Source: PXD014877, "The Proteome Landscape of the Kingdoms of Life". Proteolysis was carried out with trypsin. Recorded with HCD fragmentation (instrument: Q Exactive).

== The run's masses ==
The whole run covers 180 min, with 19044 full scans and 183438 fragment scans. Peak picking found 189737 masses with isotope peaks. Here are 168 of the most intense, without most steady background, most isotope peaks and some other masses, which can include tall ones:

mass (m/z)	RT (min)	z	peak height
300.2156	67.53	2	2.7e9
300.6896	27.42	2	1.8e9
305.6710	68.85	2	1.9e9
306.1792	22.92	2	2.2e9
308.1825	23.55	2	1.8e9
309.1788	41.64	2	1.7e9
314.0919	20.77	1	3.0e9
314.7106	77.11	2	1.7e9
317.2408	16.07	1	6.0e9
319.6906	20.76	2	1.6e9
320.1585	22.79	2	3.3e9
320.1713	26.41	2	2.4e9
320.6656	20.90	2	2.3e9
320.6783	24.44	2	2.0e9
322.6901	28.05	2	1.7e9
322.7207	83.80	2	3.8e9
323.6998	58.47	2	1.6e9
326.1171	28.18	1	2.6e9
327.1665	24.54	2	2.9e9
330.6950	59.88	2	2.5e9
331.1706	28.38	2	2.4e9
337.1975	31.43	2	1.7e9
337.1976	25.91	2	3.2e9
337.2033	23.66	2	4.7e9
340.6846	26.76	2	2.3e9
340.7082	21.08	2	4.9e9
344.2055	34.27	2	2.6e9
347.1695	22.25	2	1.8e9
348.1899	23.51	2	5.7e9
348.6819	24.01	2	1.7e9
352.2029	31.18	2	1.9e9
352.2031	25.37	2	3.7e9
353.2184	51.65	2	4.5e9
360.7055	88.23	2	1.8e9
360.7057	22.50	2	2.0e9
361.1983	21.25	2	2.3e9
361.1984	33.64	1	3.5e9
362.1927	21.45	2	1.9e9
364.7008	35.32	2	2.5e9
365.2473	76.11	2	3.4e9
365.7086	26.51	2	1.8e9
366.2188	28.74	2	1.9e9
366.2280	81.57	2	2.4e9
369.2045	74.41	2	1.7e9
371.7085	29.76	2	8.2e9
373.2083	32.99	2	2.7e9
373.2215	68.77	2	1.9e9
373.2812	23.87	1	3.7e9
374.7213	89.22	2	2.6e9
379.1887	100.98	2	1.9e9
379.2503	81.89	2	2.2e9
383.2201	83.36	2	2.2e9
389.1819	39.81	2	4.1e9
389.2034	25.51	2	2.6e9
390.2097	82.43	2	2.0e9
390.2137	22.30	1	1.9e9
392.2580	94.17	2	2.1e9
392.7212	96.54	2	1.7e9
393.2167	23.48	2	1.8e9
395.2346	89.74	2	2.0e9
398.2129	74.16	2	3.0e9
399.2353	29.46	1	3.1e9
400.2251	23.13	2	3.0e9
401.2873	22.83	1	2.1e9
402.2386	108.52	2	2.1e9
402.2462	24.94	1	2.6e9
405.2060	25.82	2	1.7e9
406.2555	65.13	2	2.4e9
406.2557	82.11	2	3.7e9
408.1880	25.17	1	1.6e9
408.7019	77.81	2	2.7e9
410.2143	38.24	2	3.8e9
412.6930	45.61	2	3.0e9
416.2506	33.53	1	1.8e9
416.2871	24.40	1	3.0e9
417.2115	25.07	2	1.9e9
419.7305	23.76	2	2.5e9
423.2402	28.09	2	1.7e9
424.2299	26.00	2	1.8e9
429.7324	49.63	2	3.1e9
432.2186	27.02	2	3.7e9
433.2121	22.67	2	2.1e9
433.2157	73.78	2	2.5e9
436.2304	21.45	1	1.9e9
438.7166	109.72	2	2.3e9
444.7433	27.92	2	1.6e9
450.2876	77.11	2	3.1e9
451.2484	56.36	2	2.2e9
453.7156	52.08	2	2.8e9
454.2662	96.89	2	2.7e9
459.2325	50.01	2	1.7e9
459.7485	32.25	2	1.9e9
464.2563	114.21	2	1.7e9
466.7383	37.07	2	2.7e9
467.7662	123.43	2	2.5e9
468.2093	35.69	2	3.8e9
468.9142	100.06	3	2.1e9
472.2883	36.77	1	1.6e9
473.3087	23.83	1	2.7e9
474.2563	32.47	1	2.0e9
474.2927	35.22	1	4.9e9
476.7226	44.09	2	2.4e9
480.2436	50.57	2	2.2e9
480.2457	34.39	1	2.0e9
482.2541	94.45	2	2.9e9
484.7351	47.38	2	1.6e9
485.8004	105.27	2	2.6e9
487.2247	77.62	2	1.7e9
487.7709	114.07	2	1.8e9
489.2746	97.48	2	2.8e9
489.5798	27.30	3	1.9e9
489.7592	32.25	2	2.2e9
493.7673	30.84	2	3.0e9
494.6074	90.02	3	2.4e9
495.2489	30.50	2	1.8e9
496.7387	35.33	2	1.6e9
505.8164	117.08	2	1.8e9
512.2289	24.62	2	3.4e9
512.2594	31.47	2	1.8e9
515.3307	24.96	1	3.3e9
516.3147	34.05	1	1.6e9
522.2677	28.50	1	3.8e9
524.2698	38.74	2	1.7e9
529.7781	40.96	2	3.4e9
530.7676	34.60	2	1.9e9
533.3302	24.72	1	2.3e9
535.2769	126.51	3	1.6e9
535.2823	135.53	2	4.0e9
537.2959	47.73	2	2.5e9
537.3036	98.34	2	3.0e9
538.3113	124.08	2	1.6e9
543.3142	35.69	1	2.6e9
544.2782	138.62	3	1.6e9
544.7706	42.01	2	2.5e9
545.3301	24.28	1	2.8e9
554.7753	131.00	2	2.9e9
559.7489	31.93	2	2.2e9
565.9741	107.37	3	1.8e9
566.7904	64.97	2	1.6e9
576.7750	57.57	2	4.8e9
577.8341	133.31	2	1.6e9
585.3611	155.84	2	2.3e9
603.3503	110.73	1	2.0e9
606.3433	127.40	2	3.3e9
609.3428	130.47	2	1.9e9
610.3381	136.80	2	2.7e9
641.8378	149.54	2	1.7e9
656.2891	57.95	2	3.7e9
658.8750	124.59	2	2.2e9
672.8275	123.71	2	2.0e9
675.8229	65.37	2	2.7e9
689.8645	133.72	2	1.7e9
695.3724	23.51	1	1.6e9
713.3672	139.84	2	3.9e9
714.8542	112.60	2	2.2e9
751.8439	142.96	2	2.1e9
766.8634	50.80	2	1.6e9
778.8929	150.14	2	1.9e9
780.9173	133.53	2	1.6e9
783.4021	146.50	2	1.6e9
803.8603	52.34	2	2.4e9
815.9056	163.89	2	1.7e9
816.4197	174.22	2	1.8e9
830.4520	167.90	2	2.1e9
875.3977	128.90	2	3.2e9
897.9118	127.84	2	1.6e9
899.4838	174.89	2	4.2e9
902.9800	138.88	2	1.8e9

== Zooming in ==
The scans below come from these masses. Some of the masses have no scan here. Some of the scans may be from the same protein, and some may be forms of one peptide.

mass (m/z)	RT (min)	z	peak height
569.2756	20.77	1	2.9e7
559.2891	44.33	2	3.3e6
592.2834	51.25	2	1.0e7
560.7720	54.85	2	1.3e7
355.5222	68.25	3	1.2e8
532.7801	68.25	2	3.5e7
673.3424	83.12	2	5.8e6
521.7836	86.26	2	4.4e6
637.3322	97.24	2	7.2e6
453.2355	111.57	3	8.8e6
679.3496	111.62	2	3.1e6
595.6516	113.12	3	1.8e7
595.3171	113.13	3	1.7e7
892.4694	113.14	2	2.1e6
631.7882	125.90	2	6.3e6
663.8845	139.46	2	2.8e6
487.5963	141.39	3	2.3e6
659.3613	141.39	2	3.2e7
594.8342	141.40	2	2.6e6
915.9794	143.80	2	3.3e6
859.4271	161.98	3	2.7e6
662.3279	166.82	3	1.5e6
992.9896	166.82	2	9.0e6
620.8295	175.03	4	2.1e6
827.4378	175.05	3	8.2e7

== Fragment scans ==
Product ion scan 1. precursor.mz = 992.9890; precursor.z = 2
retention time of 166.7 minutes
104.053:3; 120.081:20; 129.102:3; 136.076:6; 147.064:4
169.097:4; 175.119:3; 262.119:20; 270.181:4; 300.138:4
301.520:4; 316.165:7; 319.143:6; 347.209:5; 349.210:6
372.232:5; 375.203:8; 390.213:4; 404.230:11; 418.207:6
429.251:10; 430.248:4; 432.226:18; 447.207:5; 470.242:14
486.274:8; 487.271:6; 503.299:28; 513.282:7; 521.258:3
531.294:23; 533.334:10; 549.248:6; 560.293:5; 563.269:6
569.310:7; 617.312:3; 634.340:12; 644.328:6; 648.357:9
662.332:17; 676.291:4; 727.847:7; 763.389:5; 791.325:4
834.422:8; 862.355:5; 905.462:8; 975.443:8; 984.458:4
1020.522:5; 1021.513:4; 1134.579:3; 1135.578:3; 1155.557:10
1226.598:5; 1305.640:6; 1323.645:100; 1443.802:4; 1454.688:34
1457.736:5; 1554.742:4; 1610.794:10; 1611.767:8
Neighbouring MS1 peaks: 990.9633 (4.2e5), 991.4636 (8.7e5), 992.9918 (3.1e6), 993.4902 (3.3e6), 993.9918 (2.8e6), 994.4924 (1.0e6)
Putative IDs: {"GGFLGVMPAYSAADDALTTK": "99%"}
From: Ketimine reductase mu-crystallin (CRYM, A0A8V0Z6Q8)
Peaks accounted for: {"1323.645": "y13", "1454.688": "y14", "503.299": "a6", "531.294": "b6", "262.119": "b3", "120.081": "Imm-F", "432.226": "b5", "662.332": "b7", "634.340": "a7", "404.230": "a5", "1155.557": "y11", "533.334": "y5", "1610.794": "y16", "648.357": "y6", "905.462": "y9", "834.422": "y8", "375.203": "b4", "513.282": "b6-18", "727.847": "y14^2+", "644.328": "b7-18", "1305.640": "y13-18", "136.076": "Imm-Y", "349.210": "y3", "1226.598": "y12", "763.389": "y7", "347.209": "a4", "270.181": "internal LGV", "169.097": "internal PA", "300.138": "internal MPA", "104.053": "Imm-M", "129.102": "y1-18"}

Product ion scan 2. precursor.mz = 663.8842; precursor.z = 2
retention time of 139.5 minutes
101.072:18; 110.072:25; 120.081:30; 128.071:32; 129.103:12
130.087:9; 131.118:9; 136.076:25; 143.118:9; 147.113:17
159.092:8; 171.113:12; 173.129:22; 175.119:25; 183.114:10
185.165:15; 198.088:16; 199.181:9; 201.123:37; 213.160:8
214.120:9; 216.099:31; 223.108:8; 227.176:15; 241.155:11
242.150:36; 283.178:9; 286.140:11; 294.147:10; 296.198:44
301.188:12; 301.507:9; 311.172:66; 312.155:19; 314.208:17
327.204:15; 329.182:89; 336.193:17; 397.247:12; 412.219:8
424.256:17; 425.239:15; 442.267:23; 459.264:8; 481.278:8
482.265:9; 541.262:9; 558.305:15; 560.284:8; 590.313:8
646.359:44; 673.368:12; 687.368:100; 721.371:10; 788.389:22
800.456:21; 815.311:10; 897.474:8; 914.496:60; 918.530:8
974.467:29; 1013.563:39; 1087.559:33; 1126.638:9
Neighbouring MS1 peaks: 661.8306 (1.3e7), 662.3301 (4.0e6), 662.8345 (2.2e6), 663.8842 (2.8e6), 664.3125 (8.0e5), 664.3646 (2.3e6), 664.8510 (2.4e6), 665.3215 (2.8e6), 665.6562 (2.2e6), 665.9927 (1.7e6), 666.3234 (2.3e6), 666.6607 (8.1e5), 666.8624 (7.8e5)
Putative IDs: {"LSIVNLPSNLEK": "99%"}
From: ATP-binding cassette sub-family E member 1 (ABCE1, A0A8V0XQE6)
Peaks accounted for: {"687.368": "y6", "914.496": "y8", "296.198": "b3-18", "1013.563": "y9", "201.123": "b2", "173.129": "a2", "800.456": "y7", "314.208": "b3", "424.256": "internal VNLP", "147.113": "y1", "327.204": "internal IVN", "129.103": "y1-18", "183.114": "b2-18", "1126.638": "y10", "541.262": "internal PSNLE", "130.087": "y1-17", "412.219": "internal NLPS", "590.313": "y5", "897.474": "y8-17"}

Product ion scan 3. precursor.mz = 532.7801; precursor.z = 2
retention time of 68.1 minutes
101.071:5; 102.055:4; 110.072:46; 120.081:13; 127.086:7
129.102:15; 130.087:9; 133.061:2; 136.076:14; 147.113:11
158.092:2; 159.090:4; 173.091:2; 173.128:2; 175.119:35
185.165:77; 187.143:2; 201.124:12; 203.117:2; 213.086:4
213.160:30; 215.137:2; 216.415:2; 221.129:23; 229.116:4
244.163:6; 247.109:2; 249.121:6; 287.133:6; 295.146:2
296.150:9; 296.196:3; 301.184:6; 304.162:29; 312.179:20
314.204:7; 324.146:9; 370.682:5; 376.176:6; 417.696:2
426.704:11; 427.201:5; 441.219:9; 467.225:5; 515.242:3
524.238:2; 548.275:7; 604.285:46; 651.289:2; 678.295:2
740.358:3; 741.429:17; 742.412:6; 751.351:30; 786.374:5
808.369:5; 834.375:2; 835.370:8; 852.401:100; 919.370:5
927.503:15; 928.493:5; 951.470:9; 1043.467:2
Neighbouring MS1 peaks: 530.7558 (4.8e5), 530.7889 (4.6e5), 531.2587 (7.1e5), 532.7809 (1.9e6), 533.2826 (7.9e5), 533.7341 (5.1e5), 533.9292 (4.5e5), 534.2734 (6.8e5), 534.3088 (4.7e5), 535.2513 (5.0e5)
Putative IDs: {"LVTFYEHR": "99%"}
From: Ketimine reductase mu-crystallin (CRYM, A0A8V0Z6Q8)
Peaks accounted for: {"852.401": "y6", "185.165": "a2", "604.285": "y4", "110.072": "Imm-H", "175.119": "y1", "751.351": "y5", "213.160": "b2", "221.129": "internal TF-28", "312.179": "y2", "136.076": "Imm-Y", "120.081": "Imm-F", "201.124": "internal VT", "426.704": "y6^2+", "951.470": "y7", "441.219": "y3", "835.370": "y6-17", "314.204": "b3", "376.176": "y5^2+", "249.121": "internal TF", "102.055": "Imm-E", "296.196": "b3-18", "417.696": "y6-18^2+", "158.092": "y1-17", "173.128": "internal VT-28"}

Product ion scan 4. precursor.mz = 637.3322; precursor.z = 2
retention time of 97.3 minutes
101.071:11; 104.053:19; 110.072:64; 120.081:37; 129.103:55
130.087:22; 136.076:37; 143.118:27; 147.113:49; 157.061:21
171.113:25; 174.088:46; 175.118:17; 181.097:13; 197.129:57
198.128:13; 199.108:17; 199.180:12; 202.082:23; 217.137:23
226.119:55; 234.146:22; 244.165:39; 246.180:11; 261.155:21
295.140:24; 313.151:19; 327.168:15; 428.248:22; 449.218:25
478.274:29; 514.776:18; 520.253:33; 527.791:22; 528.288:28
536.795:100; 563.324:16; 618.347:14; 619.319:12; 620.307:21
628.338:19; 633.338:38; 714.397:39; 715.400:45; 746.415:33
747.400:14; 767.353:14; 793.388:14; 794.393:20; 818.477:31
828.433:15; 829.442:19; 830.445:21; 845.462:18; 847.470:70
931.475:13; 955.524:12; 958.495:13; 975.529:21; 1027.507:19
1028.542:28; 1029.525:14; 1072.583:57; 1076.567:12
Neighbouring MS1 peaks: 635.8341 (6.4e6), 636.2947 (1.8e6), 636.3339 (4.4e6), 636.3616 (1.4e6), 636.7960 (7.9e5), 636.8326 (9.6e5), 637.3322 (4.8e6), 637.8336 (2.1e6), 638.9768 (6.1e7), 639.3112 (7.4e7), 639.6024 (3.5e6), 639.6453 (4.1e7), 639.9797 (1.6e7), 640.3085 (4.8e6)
Putative IDs: {"NSPQTLLAGMNK": "99%"}
From: ATP-binding cassette sub-family E member 1 (ABCE1, A0A8V0XQE6)
Peaks accounted for: {"536.795": "y10^2+", "847.470": "y8", "1072.583": "y10", "129.103": "y1-18", "147.113": "y1", "174.088": "a2", "633.338": "y6", "746.415": "y7", "520.253": "y5", "528.288": "y10-18^2+ 13C", "449.218": "y4", "295.140": "internal SPQ-18", "202.082": "b2", "130.087": "y1-17", "527.791": "y10-18^2+", "975.529": "y9", "830.445": "y8-17", "261.155": "y2", "313.151": "internal SPQ", "104.053": "Imm-M", "327.168": "internal PQT", "958.495": "y9-17", "101.071": "Imm-Q"}

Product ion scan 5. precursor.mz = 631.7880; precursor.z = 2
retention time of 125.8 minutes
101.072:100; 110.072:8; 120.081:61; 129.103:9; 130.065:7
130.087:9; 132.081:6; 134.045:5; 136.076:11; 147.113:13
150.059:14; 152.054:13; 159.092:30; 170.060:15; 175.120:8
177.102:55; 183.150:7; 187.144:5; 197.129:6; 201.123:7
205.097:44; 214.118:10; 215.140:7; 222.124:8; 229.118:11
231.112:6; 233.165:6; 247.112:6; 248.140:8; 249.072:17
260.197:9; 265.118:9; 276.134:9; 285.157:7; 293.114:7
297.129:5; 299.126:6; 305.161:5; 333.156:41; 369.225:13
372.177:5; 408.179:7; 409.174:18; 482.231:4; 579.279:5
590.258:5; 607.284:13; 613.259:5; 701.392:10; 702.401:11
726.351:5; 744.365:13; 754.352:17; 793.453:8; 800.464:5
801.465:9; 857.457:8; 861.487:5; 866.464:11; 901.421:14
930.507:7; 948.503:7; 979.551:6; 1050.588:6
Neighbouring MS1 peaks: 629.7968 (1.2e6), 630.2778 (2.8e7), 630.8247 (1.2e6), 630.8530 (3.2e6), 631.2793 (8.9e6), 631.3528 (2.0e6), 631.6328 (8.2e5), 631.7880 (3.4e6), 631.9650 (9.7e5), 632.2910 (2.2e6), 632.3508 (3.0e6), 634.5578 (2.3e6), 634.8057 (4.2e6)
Putative IDs: {"K[+57.0215]SGNYFFLDD": "50%", "[+57.0215]-KSGNYFFLDD": "10%"}
From: ATP-binding cassette sub-family E member 1 (ABCE1, A0A8V0XQE6), if the peptide is right
Peaks accounted for (first sequence): {"120.081": "Imm-F", "754.352": "b6", "249.072": "y2", "901.421": "b7", "607.284": "b5", "136.076": "Imm-Y", "134.045": "y1", "590.258": "b5-17"}

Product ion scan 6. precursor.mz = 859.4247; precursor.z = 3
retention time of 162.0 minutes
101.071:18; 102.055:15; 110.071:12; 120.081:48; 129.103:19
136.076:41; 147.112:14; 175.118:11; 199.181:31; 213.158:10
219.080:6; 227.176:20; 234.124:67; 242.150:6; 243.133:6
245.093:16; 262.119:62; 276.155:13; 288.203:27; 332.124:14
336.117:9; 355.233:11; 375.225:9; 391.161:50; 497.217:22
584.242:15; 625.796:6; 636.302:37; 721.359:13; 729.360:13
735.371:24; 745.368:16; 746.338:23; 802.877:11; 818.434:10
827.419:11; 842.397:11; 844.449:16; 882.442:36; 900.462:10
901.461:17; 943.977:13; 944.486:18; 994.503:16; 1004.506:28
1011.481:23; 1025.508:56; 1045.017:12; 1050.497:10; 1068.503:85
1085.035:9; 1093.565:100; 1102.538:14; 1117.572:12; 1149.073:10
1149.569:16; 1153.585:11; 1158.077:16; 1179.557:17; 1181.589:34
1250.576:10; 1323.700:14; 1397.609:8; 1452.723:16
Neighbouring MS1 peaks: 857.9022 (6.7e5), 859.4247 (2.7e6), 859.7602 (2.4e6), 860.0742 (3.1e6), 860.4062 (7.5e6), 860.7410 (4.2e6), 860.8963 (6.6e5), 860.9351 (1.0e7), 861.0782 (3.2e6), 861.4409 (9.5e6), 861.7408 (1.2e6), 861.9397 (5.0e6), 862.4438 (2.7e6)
Putative IDs: {"NFEPTTSFTVEGLKPNTEYVFR": "99%"}
From: Receptor-type tyrosine-protein phosphatase S (PTPRS, A0A8V1AB05)
Peaks accounted for: {"1093.565": "y19^2+", "234.124": "a2", "262.119": "b2", "1025.508": "y8", "391.161": "b3", "120.081": "Imm-F", "136.076": "Imm-Y", "944.486": "y16^2+ 13C", "245.093": "b2-17", "1149.569": "y20-17^2+", "1452.723": "y12", "994.503": "y17^2+", "1158.077": "y20^2+", "102.055": "Imm-E", "1323.700": "y11", "943.977": "y16^2+", "1045.017": "y18^2+", "175.118": "y1", "1153.585": "y9", "1149.073": "y20-18^2+", "818.434": "y14-17^2+", "900.462": "y15^2+", "1085.035": "y19-17^2+"}
Likely co-fragmented peptide: ILQSSSEVGYDAM[+15.9949]LGEFVNM[+15.9949]VEK [z=3] - y1 147.112, b2 227.176, y2 276.155, b3 355.233, y3 375.225, y5 636.302, y6 735.371, b7 745.368, b9 901.461, y8 1011.481, y9 1068.503, y10 1181.589

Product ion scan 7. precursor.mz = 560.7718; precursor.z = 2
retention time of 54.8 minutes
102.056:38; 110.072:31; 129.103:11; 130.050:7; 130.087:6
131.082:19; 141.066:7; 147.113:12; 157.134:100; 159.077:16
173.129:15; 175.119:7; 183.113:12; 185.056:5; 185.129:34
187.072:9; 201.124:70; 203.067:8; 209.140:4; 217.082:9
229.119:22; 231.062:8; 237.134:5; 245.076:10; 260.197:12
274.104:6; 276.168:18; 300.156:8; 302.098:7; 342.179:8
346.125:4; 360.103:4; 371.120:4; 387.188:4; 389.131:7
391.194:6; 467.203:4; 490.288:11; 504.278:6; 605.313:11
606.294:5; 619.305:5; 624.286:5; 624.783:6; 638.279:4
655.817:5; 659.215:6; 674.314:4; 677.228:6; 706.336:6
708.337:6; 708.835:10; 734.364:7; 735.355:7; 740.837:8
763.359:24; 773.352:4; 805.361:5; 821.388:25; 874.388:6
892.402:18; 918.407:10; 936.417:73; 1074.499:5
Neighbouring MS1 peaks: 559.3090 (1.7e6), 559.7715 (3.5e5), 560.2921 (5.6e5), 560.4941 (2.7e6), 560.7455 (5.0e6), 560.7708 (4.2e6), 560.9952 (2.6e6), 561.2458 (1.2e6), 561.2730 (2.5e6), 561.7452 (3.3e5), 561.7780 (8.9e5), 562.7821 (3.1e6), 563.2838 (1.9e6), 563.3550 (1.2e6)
Putative IDs: {"ALDSEDTELK": "99%"}
From: Receptor-type tyrosine-protein phosphatase S (PTPRS, A0A8V1AB05)
Peaks accounted for: {"157.134": "a2", "936.417": "y8", "102.056": "Imm-E", "185.129": "b2", "821.388": "y7", "147.113": "y1", "260.197": "y2", "605.313": "y5", "129.103": "y1-18", "490.288": "y4", "918.407": "y8-18", "300.156": "b3", "734.364": "y6", "130.087": "y1-17", "387.188": "b4", "346.125": "internal EDT"}
Likely co-fragmented peptide: DIEGSDIDTR [z=2] - y1 175.119, b2 229.119, y2 276.168, y3 391.194, y4 504.278, y5 619.305, y6 706.336, y7 763.359, y8 892.402

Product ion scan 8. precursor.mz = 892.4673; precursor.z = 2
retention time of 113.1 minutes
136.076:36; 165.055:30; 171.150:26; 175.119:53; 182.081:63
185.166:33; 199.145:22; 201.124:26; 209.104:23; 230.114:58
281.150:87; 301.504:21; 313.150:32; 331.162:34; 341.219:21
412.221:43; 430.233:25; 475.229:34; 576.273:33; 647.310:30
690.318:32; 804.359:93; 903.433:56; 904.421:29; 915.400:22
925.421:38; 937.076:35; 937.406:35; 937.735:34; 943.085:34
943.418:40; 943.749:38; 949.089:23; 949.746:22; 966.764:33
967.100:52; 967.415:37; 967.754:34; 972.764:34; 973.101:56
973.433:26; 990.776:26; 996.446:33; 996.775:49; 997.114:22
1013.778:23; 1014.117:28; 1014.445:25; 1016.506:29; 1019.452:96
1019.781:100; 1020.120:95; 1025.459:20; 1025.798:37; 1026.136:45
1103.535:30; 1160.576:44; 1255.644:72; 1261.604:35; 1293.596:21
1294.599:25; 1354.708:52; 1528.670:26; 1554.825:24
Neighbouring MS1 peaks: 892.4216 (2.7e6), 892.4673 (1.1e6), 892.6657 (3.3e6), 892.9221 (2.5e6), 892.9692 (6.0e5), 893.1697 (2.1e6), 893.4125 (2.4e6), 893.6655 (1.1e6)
Putative IDs: {"TQTVVC[+57.0215]QQLDLTHLK": "90%"}
From: ATP-binding cassette sub-family E member 1 (ABCE1, A0A8V0XQE6)
Peaks accounted for: {"1255.644": "y10", "230.114": "b2", "1354.708": "y11", "412.221": "b4-18", "331.162": "b3", "313.150": "b3-18", "430.233": "b4", "1554.825": "y13"}

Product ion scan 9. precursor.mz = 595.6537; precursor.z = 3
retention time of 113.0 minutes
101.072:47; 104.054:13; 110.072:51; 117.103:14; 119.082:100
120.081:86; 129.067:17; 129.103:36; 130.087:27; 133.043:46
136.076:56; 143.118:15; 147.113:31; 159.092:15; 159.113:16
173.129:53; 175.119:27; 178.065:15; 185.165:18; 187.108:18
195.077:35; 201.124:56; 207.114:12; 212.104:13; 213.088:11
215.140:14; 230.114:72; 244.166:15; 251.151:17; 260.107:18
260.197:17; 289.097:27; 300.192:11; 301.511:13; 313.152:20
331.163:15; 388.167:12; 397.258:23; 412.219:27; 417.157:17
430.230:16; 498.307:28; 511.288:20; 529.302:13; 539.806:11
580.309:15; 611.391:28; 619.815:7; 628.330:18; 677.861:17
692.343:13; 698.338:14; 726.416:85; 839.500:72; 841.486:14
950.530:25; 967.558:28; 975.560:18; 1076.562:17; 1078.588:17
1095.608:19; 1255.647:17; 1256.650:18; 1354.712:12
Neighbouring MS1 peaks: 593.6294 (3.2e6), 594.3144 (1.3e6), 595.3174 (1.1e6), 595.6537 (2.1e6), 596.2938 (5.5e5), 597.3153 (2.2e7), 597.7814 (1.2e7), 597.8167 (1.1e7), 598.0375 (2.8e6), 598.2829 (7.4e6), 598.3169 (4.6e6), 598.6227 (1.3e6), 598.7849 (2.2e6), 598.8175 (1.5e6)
Putative IDs: {"TQTVVC[+57.0215]QQLDLTHLK with an M+1 precursor": "99%"}
From: ATP-binding cassette sub-family E member 1 (ABCE1, A0A8V0XQE6)
Peaks accounted for: {"726.416": "y6", "839.500": "y7", "230.114": "b2", "201.124": "internal TV", "173.129": "internal TV-28", "110.072": "Imm-H", "101.072": "Imm-Q", "133.043": "Imm-C(cam)", "129.103": "y1-18", "147.113": "y1", "967.558": "y8", "611.391": "y5", "498.307": "y4", "289.097": "internal C[+57.0215]Q", "412.219": "b4-18", "130.087": "y1-17", "950.530": "y8-17", "397.258": "y3", "511.288": "b5-18", "313.152": "b3-18", "1095.608": "y9", "628.330": "y10^2+", "260.107": "internal VC[+57.0215]", "1256.650": "y10 13C", "251.151": "internal HL", "260.197": "y2", "677.861": "y11^2+", "417.157": "internal C[+57.0215]QQ", "1078.588": "y9-17", "1255.647": "y10", "430.230": "b4", "331.163": "b3", "215.140": "internal LT", "212.104": "b2-18", "529.302": "b5", "1354.712": "y11", "388.167": "internal VC[+57.0215]Q", "300.192": "internal TVV", "539.806": "y9-17^2+", "213.088": "b2-17", "619.815": "y10-17^2+"}

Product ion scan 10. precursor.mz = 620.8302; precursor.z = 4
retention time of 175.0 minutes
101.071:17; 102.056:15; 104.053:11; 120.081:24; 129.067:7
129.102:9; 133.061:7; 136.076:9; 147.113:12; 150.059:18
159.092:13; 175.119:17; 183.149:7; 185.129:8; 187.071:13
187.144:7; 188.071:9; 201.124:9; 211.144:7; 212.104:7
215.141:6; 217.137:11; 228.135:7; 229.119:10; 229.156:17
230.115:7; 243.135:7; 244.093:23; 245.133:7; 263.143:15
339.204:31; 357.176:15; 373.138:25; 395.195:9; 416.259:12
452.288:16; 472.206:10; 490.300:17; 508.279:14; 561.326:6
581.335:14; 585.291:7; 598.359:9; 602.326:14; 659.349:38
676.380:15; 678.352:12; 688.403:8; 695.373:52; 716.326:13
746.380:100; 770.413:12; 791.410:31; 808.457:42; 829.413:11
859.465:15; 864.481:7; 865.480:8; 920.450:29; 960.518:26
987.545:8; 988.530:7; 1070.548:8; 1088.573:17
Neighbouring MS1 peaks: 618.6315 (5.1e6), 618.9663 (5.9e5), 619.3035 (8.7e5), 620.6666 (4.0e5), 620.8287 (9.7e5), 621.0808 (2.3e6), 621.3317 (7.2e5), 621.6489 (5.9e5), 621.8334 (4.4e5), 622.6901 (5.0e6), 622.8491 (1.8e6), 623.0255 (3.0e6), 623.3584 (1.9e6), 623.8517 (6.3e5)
Putative IDs: {"PLQIENIIDQEVQTLSGGELQR": "99%"}
From: ATP-binding cassette sub-family E member 1 (ABCE1, A0A8V0XQE6)
Peaks accounted for: {"746.380": "y7", "695.373": "b6", "808.457": "b7", "659.349": "y6", "339.204": "b3", "960.518": "y9", "373.138": "internal DQE", "244.093": "internal EN", "1088.573": "y10", "175.119": "y1", "101.071": "Imm-Q", "452.288": "b4", "357.176": "internal IEN", "859.465": "y8", "102.056": "Imm-E", "602.326": "y5", "581.335": "b5", "187.071": "internal GE", "678.352": "b6-17", "416.259": "y3", "472.206": "internal DQEV", "229.119": "internal ID", "201.124": "internal LS", "230.115": "internal QT", "187.144": "internal TL-28", "228.135": "internal NI", "183.149": "a2", "243.135": "internal IE", "211.144": "b2", "212.104": "internal QT-18", "215.141": "internal TL"}

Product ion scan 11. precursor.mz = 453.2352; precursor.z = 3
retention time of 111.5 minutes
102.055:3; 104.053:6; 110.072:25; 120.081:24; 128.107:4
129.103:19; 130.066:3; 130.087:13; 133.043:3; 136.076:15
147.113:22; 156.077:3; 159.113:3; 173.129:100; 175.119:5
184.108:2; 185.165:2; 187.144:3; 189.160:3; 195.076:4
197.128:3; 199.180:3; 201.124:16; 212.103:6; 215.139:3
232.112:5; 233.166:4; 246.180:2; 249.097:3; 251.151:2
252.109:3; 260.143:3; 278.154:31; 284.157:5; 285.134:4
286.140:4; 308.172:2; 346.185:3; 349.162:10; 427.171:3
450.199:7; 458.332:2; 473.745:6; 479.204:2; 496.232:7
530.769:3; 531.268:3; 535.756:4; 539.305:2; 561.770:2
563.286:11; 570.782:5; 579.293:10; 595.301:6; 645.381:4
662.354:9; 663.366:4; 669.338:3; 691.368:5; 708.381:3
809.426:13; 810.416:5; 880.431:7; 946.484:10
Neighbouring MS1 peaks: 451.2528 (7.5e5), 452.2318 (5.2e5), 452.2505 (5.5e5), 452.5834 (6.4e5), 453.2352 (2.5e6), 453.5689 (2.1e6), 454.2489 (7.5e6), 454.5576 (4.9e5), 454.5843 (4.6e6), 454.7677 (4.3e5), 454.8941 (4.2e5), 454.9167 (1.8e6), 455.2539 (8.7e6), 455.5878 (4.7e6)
Putative IDs: {"SLPNHFVLGDMK": "99%"}
From: Receptor-type tyrosine-protein phosphatase S (PTPRS, A0A8V1AB05)
Peaks accounted for: {"173.129": "a2", "278.154": "y2", "110.072": "Imm-H", "120.081": "Imm-F", "147.113": "y1", "129.103": "y1-18", "201.124": "b2", "130.087": "y1-17", "809.426": "y7", "563.286": "y5", "579.293": "y10^2+", "349.162": "internal PNH", "946.484": "y8", "662.354": "y6", "450.199": "y4", "496.232": "internal PNHF", "473.745": "y8^2+", "104.053": "Imm-M", "212.103": "internal PN", "595.301": "internal PNHFV", "570.782": "y10-17^2+", "286.140": "internal LGD", "285.134": "internal HF", "531.268": "b5-18", "252.109": "internal NH", "708.381": "internal PNHFVL", "530.769": "y9^2+", "260.143": "y2-18", "184.108": "internal PN-28"}

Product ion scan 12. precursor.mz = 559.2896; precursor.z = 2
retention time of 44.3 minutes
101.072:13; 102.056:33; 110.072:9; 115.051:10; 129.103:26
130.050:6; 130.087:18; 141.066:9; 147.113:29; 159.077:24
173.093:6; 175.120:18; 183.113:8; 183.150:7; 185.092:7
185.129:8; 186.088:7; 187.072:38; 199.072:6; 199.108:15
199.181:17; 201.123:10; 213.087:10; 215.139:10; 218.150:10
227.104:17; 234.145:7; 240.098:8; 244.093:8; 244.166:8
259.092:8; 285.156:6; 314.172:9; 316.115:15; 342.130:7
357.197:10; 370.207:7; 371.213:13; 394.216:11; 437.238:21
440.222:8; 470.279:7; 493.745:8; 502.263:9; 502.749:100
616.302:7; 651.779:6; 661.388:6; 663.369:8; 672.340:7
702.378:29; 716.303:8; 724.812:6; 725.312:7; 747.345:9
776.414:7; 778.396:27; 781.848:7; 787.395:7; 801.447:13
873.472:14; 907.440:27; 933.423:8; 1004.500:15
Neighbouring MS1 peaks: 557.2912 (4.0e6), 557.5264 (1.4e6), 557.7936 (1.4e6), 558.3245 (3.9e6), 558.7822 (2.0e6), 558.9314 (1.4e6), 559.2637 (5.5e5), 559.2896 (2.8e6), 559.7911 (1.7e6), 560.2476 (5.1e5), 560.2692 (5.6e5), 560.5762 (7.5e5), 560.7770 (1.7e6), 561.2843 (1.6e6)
Putative IDs: {"IPEDGSVTTAK": "95%"}
From: TGF-beta receptor type-2 (TGFBR2, Q90999)
Peaks accounted for: {"502.749": "y10^2+", "102.056": "Imm-E", "147.113": "y1", "778.396": "y8", "907.440": "y9", "129.103": "y1-18", "130.087": "y1-17", "1004.500": "y10", "218.150": "y2", "201.123": "y2-17", "493.745": "y10-18^2+", "663.369": "y7", "342.130": "internal PED", "183.150": "a2"}

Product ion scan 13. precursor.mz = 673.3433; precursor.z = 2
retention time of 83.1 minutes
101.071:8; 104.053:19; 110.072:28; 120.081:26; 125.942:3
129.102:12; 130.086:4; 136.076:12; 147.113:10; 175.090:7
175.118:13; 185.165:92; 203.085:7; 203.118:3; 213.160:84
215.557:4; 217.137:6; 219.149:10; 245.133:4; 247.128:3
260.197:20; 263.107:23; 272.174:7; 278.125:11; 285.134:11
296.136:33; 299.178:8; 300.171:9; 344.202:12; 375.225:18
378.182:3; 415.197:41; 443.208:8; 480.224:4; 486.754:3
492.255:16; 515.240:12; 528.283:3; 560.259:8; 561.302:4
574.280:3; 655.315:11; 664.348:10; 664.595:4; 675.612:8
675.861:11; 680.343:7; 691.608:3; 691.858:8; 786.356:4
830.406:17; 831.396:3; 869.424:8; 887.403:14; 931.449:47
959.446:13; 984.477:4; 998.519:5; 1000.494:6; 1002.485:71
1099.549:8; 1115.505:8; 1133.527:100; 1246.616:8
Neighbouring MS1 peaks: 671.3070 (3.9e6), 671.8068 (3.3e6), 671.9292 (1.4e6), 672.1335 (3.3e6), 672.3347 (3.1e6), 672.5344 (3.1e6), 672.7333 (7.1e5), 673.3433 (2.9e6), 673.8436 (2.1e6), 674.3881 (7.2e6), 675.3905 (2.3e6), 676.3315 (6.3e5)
Putative IDs: {"VLMATNRPDTLD": "90%", "VIMATNRPDTLD": "10%"}
From: 26S proteasome regulatory subunit 7 (PSMC2, P35998, Homo sapiens) (or a close relative)
Peaks accounted for (first sequence): {"1133.527": "y10", "185.165": "a2", "213.160": "b2", "1002.485": "y9", "931.449": "y8", "104.053": "Imm-M", "830.406": "y7", "344.202": "b3", "664.348": "prec-18^2+", "1246.616": "y11", "1099.549": "b10", "1115.505": "y10-18", "560.259": "y5", "175.090": "internal MA-28", "203.085": "internal MA", "217.137": "internal LM-28", "998.519": "b9", "245.133": "internal LM", "984.477": "y9-18", "247.128": "y2"}

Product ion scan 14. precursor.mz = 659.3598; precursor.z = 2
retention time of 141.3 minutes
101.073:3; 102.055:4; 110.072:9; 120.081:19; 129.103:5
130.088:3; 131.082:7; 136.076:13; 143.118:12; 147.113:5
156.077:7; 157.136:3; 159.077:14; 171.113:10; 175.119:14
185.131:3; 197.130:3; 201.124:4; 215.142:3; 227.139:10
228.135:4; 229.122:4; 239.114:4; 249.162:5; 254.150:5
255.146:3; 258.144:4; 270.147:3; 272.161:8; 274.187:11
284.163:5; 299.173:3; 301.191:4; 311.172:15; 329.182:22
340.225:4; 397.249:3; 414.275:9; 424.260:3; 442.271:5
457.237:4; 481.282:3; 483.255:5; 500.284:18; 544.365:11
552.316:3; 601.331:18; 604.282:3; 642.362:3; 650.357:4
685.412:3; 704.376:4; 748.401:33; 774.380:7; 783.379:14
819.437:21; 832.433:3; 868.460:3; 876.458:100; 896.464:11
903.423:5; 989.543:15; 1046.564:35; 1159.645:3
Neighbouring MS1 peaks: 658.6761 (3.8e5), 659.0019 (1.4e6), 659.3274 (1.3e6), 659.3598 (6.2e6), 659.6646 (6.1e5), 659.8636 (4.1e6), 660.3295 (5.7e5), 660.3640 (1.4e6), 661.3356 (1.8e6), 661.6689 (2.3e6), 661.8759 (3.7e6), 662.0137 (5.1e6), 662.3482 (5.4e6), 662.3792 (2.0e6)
Putative IDs: {"SALGLGAFTPEVR": "99%"}
From: Receptor-type tyrosine-protein phosphatase S (PTPRS, A0A8V1AB05)
Peaks accounted for: {"876.458": "y8", "1046.564": "y10", "748.401": "y6", "329.182": "b4", "819.437": "y7", "120.081": "Imm-F", "601.331": "y5", "500.284": "y4", "989.543": "y9", "311.172": "b4-18", "159.077": "b2", "175.119": "y1", "143.118": "internal LG-28", "274.187": "y2", "171.113": "internal LG", "414.275": "a5", "272.161": "b3", "131.082": "a2", "254.150": "b3-18", "483.255": "y4-17", "442.271": "b5", "650.357": "prec-18^2+", "102.055": "Imm-E", "228.135": "internal GLG", "299.173": "internal GLGA", "185.131": "internal AL", "481.282": "b6-18", "552.316": "b7-18", "157.136": "internal AL-28", "1159.645": "y11", "424.260": "b5-18"}

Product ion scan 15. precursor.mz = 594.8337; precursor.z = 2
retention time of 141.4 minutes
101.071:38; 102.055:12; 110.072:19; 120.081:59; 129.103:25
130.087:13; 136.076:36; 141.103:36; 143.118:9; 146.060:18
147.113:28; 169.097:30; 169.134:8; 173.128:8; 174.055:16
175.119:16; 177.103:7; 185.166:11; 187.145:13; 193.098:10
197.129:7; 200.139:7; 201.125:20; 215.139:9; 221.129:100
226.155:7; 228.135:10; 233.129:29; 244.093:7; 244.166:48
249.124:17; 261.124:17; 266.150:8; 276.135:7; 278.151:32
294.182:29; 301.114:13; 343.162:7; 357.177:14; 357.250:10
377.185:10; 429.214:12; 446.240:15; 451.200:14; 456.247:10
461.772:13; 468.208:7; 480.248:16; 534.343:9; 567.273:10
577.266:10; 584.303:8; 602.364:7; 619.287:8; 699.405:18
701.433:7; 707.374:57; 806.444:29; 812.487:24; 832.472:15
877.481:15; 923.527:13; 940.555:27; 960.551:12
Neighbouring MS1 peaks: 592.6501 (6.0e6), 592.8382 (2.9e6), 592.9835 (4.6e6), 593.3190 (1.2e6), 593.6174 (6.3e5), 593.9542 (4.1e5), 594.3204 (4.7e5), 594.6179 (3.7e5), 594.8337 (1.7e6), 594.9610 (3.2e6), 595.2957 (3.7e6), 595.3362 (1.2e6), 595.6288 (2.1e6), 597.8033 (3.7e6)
Putative IDs: {"TFQLDQVLPK": "90%"}
From: Receptor-type tyrosine-protein phosphatase S (PTPRS, A0A8V1AB05)
Peaks accounted for: {"221.129": "a2", "120.081": "Imm-F", "244.166": "y2", "101.071": "Imm-Q", "147.113": "y1", "940.555": "y8", "129.103": "y1-18", "812.487": "y7", "699.405": "y6", "249.124": "b2", "357.177": "internal QLD", "130.087": "y1-17", "923.527": "y8-17", "461.772": "y8-18^2+", "456.247": "internal LDQV", "377.185": "b3", "357.250": "y3", "226.155": "y2-18", "343.162": "internal DQV"}

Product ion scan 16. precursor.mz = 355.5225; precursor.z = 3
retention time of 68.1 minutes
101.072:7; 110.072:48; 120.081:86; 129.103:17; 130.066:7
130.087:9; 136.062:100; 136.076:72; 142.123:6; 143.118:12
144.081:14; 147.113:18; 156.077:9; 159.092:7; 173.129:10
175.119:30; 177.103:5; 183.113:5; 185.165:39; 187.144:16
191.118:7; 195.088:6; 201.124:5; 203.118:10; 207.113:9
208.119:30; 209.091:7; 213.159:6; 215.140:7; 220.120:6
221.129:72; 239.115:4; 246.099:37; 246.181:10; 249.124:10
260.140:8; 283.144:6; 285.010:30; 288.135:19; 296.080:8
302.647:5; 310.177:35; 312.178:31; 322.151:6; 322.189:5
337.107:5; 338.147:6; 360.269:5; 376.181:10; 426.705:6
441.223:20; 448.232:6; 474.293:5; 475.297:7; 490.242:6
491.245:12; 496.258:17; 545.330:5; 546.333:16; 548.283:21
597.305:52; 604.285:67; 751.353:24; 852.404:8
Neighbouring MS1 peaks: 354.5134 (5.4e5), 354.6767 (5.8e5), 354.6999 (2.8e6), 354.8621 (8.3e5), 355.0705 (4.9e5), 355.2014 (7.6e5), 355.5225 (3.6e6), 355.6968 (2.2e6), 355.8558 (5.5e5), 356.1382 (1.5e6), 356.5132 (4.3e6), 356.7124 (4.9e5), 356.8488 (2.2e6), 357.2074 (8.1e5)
The same neutral mass as scan 3, at another charge and at about the same time. Recurring here: that scan's y1, y2, y3, y4, y5, y5^2+, y6 and y6^2+.
Putative IDs: {"LVTFYEHR": "99%"}
From: Ketimine reductase mu-crystallin (CRYM, A0A8V0Z6Q8)
Peaks accounted for: {"120.081": "Imm-F", "136.076": "Imm-Y", "604.285": "y4", "110.072": "Imm-H", "185.165": "a2", "312.178": "y2", "175.119": "y1", "751.353": "y5", "441.223": "y3", "376.181": "y5^2+", "852.404": "y6", "426.705": "y6^2+", "213.159": "b2", "302.647": "y4^2+"}

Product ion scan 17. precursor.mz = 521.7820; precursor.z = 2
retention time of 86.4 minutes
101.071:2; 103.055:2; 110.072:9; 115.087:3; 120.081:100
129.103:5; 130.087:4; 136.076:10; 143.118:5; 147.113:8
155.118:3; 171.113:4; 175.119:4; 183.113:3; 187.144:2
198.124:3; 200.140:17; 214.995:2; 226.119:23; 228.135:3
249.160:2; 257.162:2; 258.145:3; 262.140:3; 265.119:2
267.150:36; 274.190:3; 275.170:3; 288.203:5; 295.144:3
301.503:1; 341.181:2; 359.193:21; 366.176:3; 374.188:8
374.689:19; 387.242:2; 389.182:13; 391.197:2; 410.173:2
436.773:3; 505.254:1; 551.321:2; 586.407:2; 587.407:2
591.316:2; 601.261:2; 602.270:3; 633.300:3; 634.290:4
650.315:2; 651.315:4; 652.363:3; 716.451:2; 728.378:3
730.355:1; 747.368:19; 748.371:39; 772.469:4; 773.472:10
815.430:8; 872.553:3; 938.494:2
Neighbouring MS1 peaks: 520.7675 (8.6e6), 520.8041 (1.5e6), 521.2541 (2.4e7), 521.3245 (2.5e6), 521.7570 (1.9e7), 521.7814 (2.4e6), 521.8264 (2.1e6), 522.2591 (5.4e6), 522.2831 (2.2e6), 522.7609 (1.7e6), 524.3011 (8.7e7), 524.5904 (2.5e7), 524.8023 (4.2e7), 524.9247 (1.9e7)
Putative IDs: {"NLYTYIQK": "70%"}
From: Receptor-type tyrosine-protein phosphatase S (PTPRS, A0A8V1AB05), if the peptide is right
Peaks accounted for: {"200.140": "a2", "136.076": "Imm-Y", "147.113": "y1", "815.430": "y6", "129.103": "y1-18", "130.087": "y1-17", "258.145": "y2-17", "228.135": "b2", "275.170": "y2", "652.363": "y5", "257.162": "y2-18", "391.197": "b3", "101.071": "Imm-Q", "551.321": "y4"}

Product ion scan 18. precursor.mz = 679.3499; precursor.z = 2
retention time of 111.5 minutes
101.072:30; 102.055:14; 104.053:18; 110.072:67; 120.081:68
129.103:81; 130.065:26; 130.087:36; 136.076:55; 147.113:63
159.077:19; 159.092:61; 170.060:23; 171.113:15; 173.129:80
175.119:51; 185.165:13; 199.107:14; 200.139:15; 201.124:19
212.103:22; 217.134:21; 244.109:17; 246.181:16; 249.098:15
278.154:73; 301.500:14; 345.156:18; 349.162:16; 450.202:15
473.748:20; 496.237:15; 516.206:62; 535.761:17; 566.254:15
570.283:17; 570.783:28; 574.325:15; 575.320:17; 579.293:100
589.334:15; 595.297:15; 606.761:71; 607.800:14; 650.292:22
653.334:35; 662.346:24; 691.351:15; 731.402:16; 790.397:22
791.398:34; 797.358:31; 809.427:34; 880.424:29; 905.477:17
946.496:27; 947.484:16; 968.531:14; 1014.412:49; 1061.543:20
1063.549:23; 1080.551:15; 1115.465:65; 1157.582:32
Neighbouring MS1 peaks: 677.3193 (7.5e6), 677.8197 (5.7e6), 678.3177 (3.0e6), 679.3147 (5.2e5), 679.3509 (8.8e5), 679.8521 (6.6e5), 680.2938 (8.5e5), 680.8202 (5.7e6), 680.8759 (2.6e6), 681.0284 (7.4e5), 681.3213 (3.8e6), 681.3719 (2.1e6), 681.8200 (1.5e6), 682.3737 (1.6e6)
The same neutral mass as scan 11, at another charge and at about the same time. Shared peaks include that scan's b2, y1, y2, y4, y7, y8^2+ and y10^2+.
Putative IDs: {"SLPNHFVLGDMK": "99%"}
From: Receptor-type tyrosine-protein phosphatase S (PTPRS, A0A8V1AB05)
Peaks accounted for: {"579.293": "y10^2+", "129.103": "y1-18", "173.129": "a2", "278.154": "y2", "120.081": "Imm-F", "110.072": "Imm-H", "147.113": "y1", "130.087": "y1-17", "809.427": "y7", "1157.582": "y10", "570.783": "y10-17^2+", "473.748": "y8^2+", "201.124": "b2", "104.053": "Imm-M", "570.283": "y10-18^2+", "349.162": "internal PNH", "450.202": "y4", "595.297": "internal PNHFV", "1080.551": "b10"}
Likely co-fragmented peptide: FPTGC[+57.0215]FSIC[+57.0215]DR [z=2] - y1 175.119, y5 650.292, y6 797.358, y8 1014.412, y9 1115.465

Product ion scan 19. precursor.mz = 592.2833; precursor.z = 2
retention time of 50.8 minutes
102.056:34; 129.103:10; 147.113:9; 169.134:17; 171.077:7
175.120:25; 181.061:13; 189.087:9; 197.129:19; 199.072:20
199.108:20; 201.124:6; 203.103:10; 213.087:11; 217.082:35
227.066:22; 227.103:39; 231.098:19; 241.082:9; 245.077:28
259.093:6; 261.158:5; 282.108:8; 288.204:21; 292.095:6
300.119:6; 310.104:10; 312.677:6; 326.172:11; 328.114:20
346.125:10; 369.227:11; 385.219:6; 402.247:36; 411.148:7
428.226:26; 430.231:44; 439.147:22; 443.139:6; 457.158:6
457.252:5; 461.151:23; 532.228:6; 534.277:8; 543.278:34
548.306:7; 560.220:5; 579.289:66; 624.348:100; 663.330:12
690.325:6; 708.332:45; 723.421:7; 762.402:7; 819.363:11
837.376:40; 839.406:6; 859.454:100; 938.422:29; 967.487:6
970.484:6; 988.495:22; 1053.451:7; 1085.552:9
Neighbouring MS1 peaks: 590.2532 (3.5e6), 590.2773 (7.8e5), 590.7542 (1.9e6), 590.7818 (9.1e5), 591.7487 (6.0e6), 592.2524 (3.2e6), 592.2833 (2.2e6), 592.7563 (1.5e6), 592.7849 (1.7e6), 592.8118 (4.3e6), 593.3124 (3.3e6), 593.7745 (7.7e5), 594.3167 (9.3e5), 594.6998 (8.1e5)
Putative IDs: {"TDEDVPSAPPR": "99%"}
From: Receptor-type tyrosine-protein phosphatase S (PTPRS, A0A8V1AB05)
Peaks accounted for: {"624.348": "y6", "217.082": "b2", "102.056": "Imm-E", "175.120": "y1", "461.151": "b4", "199.072": "b2-18", "328.114": "b3-18", "369.227": "y3", "346.125": "b3", "189.087": "a2", "723.421": "y7", "967.487": "y9", "443.139": "b4-18", "532.228": "a5", "312.677": "y6^2+", "560.220": "b5"}
Likely co-fragmented peptide: VPEPVDTQTAK [z=2] - y1 147.113, b2 197.129, b3 326.172, y5 548.306, y6 663.330, y7 762.402, y8 859.454, y9 988.495, y10 1085.552

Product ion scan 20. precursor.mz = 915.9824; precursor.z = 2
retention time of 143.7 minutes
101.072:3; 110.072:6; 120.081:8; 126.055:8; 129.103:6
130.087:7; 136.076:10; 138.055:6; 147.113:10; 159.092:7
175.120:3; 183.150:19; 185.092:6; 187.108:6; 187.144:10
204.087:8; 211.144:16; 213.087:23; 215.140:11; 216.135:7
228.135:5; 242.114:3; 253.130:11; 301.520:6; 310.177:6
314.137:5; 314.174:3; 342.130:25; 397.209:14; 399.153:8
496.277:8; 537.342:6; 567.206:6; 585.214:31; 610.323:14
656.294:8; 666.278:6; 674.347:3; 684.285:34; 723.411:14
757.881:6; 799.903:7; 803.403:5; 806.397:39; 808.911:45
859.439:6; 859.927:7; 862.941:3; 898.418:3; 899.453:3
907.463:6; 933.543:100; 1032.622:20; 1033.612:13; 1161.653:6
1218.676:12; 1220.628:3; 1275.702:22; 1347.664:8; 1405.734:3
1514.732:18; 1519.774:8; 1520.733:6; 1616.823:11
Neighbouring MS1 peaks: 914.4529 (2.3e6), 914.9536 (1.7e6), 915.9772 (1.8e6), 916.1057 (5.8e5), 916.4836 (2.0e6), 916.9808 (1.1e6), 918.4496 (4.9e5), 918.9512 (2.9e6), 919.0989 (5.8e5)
Putative IDs: {"LTPDEGGEVPILNVSYK": "99%"}
From: ATP-binding cassette sub-family E member 1 (ABCE1, A0A8V0XQE6)
Peaks accounted for: {"933.543": "y8", "808.911": "y15^2+", "585.214": "internal PDEGGE", "342.130": "internal PDE", "213.087": "internal PD", "1275.702": "y12", "1032.622": "y9", "183.150": "internal PI-28", "211.144": "internal PI", "610.323": "y5", "397.209": "y3", "723.411": "y6", "1218.676": "y11", "1616.823": "y15", "215.140": "b2", "187.144": "a2", "136.076": "Imm-Y", "147.113": "y1", "1519.774": "y14", "496.277": "y4", "399.153": "internal PDEG", "799.903": "y15-18^2+", "130.087": "y1-17", "129.103": "y1-18", "859.439": "y16^2+", "185.092": "internal PD-28", "537.342": "internal PILNV", "907.463": "prec-17^2+", "187.108": "internal VS", "1161.653": "y10", "310.177": "y2", "314.137": "internal TPD", "228.135": "internal LN", "898.418": "b9"}

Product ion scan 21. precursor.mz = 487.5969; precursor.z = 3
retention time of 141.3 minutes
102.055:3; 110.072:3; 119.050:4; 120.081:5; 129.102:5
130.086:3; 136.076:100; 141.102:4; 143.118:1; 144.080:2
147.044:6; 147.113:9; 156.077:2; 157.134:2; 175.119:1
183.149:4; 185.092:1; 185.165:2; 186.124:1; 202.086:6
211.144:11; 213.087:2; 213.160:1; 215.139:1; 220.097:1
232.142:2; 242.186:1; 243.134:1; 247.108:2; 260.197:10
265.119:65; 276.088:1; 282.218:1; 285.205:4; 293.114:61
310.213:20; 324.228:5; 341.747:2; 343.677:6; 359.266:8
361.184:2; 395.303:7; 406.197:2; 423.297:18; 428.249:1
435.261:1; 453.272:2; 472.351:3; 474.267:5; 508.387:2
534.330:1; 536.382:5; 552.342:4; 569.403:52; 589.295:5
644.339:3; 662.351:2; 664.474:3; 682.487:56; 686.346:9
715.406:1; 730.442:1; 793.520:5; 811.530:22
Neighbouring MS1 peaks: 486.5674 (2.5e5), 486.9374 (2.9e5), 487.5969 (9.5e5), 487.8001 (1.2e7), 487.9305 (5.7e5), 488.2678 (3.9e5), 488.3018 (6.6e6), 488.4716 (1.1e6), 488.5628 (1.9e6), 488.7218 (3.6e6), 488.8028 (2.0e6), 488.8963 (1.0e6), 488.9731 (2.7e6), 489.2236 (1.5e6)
Putative IDs: {"KIE[+57.0215]FSLPDLEGR": "25%", "K[+57.0215]IEFSLPDLEGR": "15%"}
From: 26S proteasome regulatory subunit 7 (PSMC2, P35998, Homo sapiens), if the peptide is right
Peaks accounted for (first sequence): {"686.346": "y6", "343.677": "y6^2+", "120.081": "Imm-F", "474.267": "y4", "589.295": "y5", "644.339": "b5-18", "102.055": "Imm-E", "232.142": "y2", "662.351": "b5", "361.184": "y3", "175.119": "y1", "428.249": "b3", "242.186": "b2"}

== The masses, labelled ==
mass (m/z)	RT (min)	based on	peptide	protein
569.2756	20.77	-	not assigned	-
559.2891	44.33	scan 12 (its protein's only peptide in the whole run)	IPEDGSVTTAK	TGFBR2 (rests on one peptide)
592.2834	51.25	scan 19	TDEDVPSAPPR	PTPRS
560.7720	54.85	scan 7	ALDSEDTELK	PTPRS
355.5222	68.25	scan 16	LVTFYEHR	CRYM
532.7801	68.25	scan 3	LVTFYEHR	CRYM
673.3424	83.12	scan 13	VLMATNRPDTLD	PSMC2 (or a close relative)
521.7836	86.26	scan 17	NLYTYIQK (uncertain)	PTPRS, if the peptide is right
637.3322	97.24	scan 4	NSPQTLLAGMNK	ABCE1
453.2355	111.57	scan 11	SLPNHFVLGDMK	PTPRS
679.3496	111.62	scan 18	SLPNHFVLGDMK	PTPRS
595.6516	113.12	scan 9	TQTVVC[+57.0215]QQLDLTHLK with an M+1 precursor	ABCE1
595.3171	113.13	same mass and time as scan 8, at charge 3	TQTVVC[+57.0215]QQLDLTHLK	ABCE1
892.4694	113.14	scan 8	TQTVVC[+57.0215]QQLDLTHLK	ABCE1
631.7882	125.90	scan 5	K[+57.0215]SGNYFFLDD (uncertain)	ABCE1, if the peptide is right
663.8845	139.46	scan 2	LSIVNLPSNLEK	ABCE1
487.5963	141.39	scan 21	KIE[+57.0215]FSLPDLEGR (only a guess)	PSMC2, if the peptide is right
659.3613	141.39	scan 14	SALGLGAFTPEVR	PTPRS
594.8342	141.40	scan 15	TFQLDQVLPK	PTPRS
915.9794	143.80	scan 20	LTPDEGGEVPILNVSYK	ABCE1
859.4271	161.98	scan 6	NFEPTTSFTVEGLKPNTEYVFR	PTPRS
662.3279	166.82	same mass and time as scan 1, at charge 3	GGFLGVMPAYSAADDALTTK	CRYM
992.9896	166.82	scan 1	GGFLGVMPAYSAADDALTTK	CRYM
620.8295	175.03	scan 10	PLQIENIIDQEVQTLSGGELQR	ABCE1
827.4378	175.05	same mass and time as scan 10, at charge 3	PLQIENIIDQEVQTLSGGELQR	ABCE1

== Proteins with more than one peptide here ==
- Scans 1, 3 and 16: 2 peptides of Ketimine reductase mu-crystallin (CRYM, A0A8V0Z6Q8). These scans cover residues 57-84 of its 314 residues.
- Scans 2, 4, 8, 9, 10 and 20: 5 peptides of ATP-binding cassette sub-family E member 1 (ABCE1, A0A8V0XQE6). These scans cover residues 70-81, 196-210, 396-412, 448-469 and 546-557 of its 601 residues. Scan 5 may belong here too.
- Scans 6, 7, 11, 14, 15, 18 and 19: 6 peptides of Receptor-type tyrosine-protein phosphatase S (PTPRS, A0A8V1AB05). These scans cover residues 558-579, 584-596, 646-655, 701-711, 1000-1009 and 1186-1197 of its 1956 residues. Scan 17 may belong here too.